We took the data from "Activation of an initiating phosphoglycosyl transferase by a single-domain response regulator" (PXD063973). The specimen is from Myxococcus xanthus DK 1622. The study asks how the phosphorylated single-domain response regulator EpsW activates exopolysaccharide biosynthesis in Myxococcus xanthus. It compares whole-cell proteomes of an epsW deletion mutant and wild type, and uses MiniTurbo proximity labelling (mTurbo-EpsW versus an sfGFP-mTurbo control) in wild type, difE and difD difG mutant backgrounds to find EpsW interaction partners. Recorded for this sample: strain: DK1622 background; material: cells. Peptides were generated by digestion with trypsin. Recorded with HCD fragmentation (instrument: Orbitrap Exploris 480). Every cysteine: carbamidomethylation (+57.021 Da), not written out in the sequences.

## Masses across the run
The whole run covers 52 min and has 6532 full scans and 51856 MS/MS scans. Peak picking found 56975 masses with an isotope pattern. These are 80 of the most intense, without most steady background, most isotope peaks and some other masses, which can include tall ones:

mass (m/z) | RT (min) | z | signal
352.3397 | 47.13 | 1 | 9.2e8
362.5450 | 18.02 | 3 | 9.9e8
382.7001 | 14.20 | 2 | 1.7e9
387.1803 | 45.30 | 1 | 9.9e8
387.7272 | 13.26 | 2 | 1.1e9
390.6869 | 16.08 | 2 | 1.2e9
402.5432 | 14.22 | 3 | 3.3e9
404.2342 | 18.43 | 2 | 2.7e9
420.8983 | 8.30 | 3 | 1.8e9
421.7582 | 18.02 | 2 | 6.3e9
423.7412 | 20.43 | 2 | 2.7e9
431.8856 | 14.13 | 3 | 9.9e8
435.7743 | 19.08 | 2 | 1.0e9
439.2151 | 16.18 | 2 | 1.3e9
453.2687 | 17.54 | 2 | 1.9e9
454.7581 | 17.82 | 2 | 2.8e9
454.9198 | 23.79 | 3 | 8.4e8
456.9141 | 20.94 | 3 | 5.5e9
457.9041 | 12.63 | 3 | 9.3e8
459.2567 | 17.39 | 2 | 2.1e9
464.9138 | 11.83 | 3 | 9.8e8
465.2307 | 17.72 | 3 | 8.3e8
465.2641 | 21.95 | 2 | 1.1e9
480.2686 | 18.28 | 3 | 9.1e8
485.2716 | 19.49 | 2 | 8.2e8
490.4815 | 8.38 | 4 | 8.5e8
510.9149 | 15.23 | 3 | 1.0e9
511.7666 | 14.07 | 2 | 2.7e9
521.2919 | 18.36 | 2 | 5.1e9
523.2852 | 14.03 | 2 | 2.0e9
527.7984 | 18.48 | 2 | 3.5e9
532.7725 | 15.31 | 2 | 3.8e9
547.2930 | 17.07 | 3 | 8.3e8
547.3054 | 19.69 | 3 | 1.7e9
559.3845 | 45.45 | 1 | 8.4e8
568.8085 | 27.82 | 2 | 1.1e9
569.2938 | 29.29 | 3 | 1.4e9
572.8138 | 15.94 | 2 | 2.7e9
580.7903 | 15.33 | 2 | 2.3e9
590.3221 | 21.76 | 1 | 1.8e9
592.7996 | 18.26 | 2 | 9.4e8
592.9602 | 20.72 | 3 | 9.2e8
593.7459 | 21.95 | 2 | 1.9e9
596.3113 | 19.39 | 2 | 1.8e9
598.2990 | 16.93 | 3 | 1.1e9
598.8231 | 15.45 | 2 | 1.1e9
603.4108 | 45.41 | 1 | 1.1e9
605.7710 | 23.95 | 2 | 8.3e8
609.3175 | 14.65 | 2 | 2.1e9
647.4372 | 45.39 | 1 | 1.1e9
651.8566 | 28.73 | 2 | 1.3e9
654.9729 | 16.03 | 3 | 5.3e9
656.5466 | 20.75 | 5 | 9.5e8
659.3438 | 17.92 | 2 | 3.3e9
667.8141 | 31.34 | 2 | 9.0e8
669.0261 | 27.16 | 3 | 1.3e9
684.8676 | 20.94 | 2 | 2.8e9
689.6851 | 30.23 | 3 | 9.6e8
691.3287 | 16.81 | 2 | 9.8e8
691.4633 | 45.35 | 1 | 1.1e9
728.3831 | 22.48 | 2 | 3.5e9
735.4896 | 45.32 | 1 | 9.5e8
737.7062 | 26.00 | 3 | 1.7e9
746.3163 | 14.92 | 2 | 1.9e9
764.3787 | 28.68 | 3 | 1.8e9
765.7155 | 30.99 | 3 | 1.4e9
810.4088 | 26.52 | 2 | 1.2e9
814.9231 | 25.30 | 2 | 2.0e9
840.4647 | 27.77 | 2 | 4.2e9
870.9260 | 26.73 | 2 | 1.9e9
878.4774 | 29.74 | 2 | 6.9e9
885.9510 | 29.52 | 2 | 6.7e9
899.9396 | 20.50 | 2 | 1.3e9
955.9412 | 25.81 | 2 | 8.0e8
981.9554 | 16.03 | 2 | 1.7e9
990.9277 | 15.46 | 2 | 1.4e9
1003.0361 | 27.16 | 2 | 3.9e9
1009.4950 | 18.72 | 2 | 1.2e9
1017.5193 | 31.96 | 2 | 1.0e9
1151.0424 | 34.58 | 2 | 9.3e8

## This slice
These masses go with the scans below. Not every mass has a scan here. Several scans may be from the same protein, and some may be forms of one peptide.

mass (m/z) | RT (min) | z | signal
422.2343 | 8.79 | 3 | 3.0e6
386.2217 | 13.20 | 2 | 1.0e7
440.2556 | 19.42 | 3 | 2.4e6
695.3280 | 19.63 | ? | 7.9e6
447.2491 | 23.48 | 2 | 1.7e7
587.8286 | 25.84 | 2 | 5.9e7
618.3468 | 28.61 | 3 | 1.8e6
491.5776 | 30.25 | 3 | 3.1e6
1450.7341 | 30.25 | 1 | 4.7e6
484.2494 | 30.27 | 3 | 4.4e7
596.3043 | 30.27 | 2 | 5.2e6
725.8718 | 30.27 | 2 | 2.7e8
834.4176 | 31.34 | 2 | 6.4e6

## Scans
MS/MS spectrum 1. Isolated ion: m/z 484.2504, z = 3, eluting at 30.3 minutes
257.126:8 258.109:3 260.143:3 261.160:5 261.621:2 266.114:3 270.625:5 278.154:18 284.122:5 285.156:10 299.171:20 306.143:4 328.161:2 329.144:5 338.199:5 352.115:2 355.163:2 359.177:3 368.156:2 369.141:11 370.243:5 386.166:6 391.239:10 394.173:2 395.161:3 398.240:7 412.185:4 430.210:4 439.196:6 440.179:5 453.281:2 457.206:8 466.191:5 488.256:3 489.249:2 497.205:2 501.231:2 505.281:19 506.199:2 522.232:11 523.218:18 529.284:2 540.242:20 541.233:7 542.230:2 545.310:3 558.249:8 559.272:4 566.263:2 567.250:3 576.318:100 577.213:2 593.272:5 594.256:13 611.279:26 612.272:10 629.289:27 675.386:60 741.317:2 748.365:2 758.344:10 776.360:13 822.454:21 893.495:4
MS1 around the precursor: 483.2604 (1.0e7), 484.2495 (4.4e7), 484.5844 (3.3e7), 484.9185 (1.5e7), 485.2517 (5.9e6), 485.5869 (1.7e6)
Peak annotations: 257.126 is b2; 258.109 is internal QE; 260.143 is y2-H2O; 278.154 is y2; 285.156 is internal VAN; 299.171 is internal ANL; 329.144 is internal QEA; 338.199 is y6(2+); 359.177 is internal NLM; 368.156 is b3-H2O; 369.141 is b3-NH3; 386.166 is b3; 391.239 is y3; 398.240 is internal VANL; 430.210 is internal ANLM; 439.196 is b4-H2O; 440.179 is b4-NH3; 457.206 is b4; 488.256 is y4-NH3; 505.281 is y4; 540.242 is b5-H2O; 541.233 is b5-NH3; 558.249 is b5; 576.318 is y5; 611.279 is b6-H2O; 629.289 is b6; 675.386 is y6; 748.365 is a7; 758.344 is b7-H2O; 776.360 is b7; 822.454 is y7; 893.495 is y8
Assignment: QQEATAFVANLMK (99%)
From: Uncharacterized protein (MXAN_2457, Q1D9J3)

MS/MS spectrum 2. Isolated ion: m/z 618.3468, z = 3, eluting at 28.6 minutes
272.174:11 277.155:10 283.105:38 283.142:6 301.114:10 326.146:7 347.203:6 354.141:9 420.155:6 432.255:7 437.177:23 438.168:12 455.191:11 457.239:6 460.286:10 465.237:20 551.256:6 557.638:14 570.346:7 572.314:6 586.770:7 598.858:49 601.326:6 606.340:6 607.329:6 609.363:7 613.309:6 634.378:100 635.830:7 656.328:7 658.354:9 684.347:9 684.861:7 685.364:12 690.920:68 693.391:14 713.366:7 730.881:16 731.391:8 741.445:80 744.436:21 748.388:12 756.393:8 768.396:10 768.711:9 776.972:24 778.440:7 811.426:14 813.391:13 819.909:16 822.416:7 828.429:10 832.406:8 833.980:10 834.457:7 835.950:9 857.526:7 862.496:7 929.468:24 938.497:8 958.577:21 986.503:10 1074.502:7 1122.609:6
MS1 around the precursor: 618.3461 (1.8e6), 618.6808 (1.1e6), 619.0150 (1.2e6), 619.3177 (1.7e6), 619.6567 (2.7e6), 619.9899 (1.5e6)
Peak annotations: 283.105 is b3-H2O; 301.114 is b3; 354.141 is b4-H2O; 432.255 is y4; 455.191 is b5-H2O; 570.346 is y10(2+); 598.858 is y11(2+); 634.378 is y12(2+); 658.354 is y6; 690.920 is y13(2+); 741.445 is y14(2+); 776.972 is y15(2+); 833.980 is y16(2+); 862.496 is y17(2+)
Assignment: EGNATIAGVIRLPESGLR (99%)
From: Uncharacterized protein (MXAN_7212, Q1CW98)

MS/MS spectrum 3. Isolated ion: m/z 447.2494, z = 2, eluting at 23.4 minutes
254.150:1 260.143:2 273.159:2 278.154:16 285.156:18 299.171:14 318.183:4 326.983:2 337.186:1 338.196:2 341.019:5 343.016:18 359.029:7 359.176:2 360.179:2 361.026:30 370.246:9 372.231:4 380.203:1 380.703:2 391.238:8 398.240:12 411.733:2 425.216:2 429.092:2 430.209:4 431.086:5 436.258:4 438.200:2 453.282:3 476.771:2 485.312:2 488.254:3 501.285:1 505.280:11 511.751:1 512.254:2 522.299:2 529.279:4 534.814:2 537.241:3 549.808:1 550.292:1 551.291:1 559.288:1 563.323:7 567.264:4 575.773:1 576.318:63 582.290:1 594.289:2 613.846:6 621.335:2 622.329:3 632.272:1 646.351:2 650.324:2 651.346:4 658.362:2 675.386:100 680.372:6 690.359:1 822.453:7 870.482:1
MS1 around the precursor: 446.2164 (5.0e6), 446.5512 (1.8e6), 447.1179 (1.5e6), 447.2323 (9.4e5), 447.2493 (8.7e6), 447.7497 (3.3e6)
Compared with scan 1, this peptide measures about 557.25 Da lighter. The peaks in common include that scan's y2, y3, y4, y5, y6, y6(2+) and y7.
Peak annotations: 260.143 is y2-H2O; 278.154 is y2; 285.156 is internal VAN; 299.171 is internal ANL; 318.183 is b3; 338.196 is y6(2+); 359.176 is internal NLM; 391.238 is y3; 398.240 is internal VANL; 411.733 is y7(2+); 430.209 is internal ANLM; 488.254 is y4-NH3; 505.280 is y4; 559.288 is y5-NH3; 576.318 is y5; 658.362 is y6-NH3; 675.386 is y6; 822.453 is y7
Assignment: AFVANLMK (99%)
From: Uncharacterized protein (MXAN_2457, Q1D9J3)

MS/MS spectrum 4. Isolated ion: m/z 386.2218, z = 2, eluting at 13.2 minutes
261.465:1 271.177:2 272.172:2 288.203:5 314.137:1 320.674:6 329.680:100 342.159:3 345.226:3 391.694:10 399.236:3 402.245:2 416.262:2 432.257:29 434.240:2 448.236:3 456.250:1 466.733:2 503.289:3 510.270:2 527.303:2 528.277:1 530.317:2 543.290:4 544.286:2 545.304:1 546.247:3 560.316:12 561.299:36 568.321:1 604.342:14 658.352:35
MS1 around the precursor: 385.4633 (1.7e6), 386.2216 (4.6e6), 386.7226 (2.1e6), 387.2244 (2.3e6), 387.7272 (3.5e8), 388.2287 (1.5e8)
Peak annotations: 271.177 is y2-NH3; 288.203 is y2; 314.137 is internal PES; 320.674 is y6-H2O(2+); 329.680 is y6(2+); 345.226 is y3; 432.257 is y4; 543.290 is y5-H2O; 561.299 is y5; 658.352 is y6
Assignment: LPESGLR (99%)
From: Uncharacterized protein (MXAN_7212, Q1CW98)

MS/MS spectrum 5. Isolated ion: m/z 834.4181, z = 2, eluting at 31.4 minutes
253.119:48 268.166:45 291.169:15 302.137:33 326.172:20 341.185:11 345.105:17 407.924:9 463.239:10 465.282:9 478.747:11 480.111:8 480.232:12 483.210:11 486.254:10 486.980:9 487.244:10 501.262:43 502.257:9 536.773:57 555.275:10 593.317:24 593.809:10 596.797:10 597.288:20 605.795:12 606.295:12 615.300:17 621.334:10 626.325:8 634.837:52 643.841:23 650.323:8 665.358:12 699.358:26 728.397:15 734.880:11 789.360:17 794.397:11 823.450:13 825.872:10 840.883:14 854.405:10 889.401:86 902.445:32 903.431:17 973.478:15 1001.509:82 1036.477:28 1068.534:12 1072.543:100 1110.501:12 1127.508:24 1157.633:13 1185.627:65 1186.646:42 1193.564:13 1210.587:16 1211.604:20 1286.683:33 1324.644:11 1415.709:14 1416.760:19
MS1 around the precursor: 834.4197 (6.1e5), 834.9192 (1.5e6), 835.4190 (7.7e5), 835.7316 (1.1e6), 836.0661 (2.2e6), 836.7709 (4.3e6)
Peak annotations: none
Assignment: unidentified

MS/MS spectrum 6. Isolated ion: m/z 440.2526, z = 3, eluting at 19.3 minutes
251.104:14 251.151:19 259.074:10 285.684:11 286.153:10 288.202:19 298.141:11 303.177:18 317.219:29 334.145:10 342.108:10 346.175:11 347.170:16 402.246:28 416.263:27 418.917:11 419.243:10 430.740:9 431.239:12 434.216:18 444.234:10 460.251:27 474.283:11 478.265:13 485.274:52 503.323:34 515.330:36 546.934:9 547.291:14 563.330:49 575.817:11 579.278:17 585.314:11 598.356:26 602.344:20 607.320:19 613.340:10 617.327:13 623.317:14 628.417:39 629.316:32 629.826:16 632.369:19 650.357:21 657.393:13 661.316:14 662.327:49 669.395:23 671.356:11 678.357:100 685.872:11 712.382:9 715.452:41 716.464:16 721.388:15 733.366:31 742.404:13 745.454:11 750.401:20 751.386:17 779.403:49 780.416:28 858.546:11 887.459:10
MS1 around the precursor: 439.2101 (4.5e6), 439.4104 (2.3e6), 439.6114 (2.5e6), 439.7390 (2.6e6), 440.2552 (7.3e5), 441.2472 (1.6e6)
Peak annotations: 317.219 is y3; 418.917 is parent-CH4SO(3+); 485.274 is b4; 503.323 is y5; 598.356 is b5; 650.357 is y6; 657.393 is y7-CH4SO; 669.395 is b6; 721.388 is y7
Assignment: KLNEIAM[+15.9949]SVIGK (90%)
From: Uncharacterized protein (MXAN_2457, Q1D9J3)

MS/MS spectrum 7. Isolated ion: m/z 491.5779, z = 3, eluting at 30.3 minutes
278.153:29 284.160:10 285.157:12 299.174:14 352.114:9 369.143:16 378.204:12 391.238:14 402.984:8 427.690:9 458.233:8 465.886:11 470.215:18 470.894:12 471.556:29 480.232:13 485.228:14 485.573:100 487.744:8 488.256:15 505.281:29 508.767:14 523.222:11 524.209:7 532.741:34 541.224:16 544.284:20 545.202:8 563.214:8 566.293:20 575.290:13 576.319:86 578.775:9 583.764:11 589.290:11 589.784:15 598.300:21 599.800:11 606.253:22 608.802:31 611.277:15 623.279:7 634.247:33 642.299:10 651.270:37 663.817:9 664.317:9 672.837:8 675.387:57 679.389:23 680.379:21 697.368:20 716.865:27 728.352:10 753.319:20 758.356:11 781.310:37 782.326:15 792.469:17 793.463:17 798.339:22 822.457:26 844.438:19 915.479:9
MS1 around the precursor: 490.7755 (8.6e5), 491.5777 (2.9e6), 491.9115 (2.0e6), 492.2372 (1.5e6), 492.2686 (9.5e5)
Peak annotations: none
Assignment: no confident match

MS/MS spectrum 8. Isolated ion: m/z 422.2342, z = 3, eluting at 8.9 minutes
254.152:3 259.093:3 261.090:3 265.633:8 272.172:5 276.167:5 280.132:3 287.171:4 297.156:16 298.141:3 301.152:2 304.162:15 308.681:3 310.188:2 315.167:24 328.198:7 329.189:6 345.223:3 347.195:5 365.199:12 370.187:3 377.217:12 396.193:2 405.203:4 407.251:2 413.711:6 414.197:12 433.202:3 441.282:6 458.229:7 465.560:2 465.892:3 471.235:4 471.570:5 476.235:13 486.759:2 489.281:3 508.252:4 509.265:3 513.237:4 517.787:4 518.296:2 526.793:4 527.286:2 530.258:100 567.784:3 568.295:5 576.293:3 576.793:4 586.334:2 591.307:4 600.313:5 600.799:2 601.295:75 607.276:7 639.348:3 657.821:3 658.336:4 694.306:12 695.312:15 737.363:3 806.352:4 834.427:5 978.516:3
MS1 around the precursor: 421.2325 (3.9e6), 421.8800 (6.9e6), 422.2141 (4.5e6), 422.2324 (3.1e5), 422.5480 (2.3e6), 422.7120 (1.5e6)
Peak annotations: none
Assignment: none found
Some peaks fit a peptide that may have been co-isolated: AKQIESMEEAK, 3+, precursor 421.88. Ions: 328.198 is b3; 347.195 is y3; 441.282 is b4; 476.235 is y4; 607.276 is y5; 694.306 is y6

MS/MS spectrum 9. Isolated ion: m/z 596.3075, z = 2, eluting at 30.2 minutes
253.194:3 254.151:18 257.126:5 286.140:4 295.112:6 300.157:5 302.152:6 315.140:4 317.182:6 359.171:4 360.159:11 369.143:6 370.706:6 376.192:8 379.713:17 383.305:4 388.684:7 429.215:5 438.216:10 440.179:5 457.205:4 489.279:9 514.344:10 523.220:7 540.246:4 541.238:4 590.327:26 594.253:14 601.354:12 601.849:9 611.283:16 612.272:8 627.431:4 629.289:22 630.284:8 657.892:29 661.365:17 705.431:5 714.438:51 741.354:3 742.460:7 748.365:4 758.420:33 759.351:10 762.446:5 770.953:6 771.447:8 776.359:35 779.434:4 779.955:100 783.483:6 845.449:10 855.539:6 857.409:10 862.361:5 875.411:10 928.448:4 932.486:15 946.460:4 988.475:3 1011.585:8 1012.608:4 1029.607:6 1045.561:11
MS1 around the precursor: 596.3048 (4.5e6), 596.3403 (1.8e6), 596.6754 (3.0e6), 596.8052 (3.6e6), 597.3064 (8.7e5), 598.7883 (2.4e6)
Compared with scan 1, the neutral mass is about 259.13 Da lighter. The two peak together, so the shorter may have broken off the longer in the ion source. The peaks in common include scan 1's b2, b4, b6 and b7. Moved by the same mass: scan 1's y5 to 317.182 (y3 here).
Peak annotations: 257.126 is b2; 300.157 is y3-NH3; 317.182 is y3; 369.143 is b3-NH3; 440.179 is b4-NH3; 457.205 is b4; 540.246 is b5-H2O; 611.283 is b6-H2O; 629.289 is b6; 748.365 is a7; 776.359 is b7; 857.409 is b8-H2O; 928.448 is b9-H2O; 946.460 is b9
Assignment: QQEATAFVANL (90%)
From: Uncharacterized protein (MXAN_2457, Q1D9J3)

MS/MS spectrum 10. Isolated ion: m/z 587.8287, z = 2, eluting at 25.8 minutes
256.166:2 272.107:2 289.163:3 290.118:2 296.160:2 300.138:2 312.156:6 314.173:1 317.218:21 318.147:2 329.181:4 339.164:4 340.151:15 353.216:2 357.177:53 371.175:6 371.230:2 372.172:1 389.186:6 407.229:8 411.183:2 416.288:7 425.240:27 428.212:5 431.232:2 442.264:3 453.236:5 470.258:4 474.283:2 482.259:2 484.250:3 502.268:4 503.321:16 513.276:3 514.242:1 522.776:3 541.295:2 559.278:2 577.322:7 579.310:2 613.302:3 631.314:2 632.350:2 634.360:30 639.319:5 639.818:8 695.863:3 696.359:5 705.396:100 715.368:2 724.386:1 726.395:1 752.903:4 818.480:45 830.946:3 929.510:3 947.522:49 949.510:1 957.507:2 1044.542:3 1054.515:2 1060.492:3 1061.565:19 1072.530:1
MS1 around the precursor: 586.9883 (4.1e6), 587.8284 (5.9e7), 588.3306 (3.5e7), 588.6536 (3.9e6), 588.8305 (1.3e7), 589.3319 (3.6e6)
Peak annotations: 272.107 is internal AMS-H2O; 290.118 is internal AMS; 296.160 is internal EIA-H2O; 300.138 is internal MSV-H2O; 314.173 is internal EIA; 317.218 is y3; 318.147 is internal MSV; 329.181 is a3; 339.164 is b3-H2O; 340.151 is b3-NH3; 357.177 is b3; 389.186 is internal AMSV; 416.288 is y4; 428.212 is internal NEIA; 431.232 is internal MSVI; 442.264 is a4; 453.236 is b4-NH3; 470.258 is b4; 503.321 is y5; 522.776 is y10-NH3(2+); 541.295 is b5; 579.310 is parent-NH3(2+); 634.360 is y6; 705.396 is y7; 818.480 is y8; 929.510 is y9-H2O; 947.522 is y9; 1044.542 is y10-NH3; 1061.565 is y10
Assignment: LNEIAMSVIGK (99%)
From: Uncharacterized protein (MXAN_2457, Q1D9J3)

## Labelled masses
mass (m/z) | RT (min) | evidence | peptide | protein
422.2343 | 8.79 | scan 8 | no label | -
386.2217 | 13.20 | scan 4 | LPESGLR | Uncharacterized protein (Q1CW98)
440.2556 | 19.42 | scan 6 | KLNEIAM[+15.9949]SVIGK | Uncharacterized protein (Q1D9J3)
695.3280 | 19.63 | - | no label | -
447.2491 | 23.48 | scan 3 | AFVANLMK | Uncharacterized protein (Q1D9J3)
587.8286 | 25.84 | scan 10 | LNEIAMSVIGK | Uncharacterized protein (Q1D9J3)
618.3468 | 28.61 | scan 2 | EGNATIAGVIRLPESGLR | Uncharacterized protein (Q1CW98)
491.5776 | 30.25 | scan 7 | no label | -
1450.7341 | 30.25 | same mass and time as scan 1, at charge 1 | QQEATAFVANLMK | Uncharacterized protein (Q1D9J3)
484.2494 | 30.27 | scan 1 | QQEATAFVANLMK | Uncharacterized protein (Q1D9J3)
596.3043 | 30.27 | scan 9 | QQEATAFVANL | Uncharacterized protein (Q1D9J3)
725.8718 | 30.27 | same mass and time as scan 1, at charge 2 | QQEATAFVANLMK | Uncharacterized protein (Q1D9J3)
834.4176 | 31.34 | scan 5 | no label | -

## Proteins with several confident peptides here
- Scans 1, 3, 6, 9 and 10: 5 peptides of Uncharacterized protein (MXAN_2457, Q1D9J3). These scans cover residues 49-73 of its 74 residues.
- Scans 2 and 4: 2 peptides of Uncharacterized protein (MXAN_7212, Q1CW98). These scans cover residues 38-55 of its 148 residues.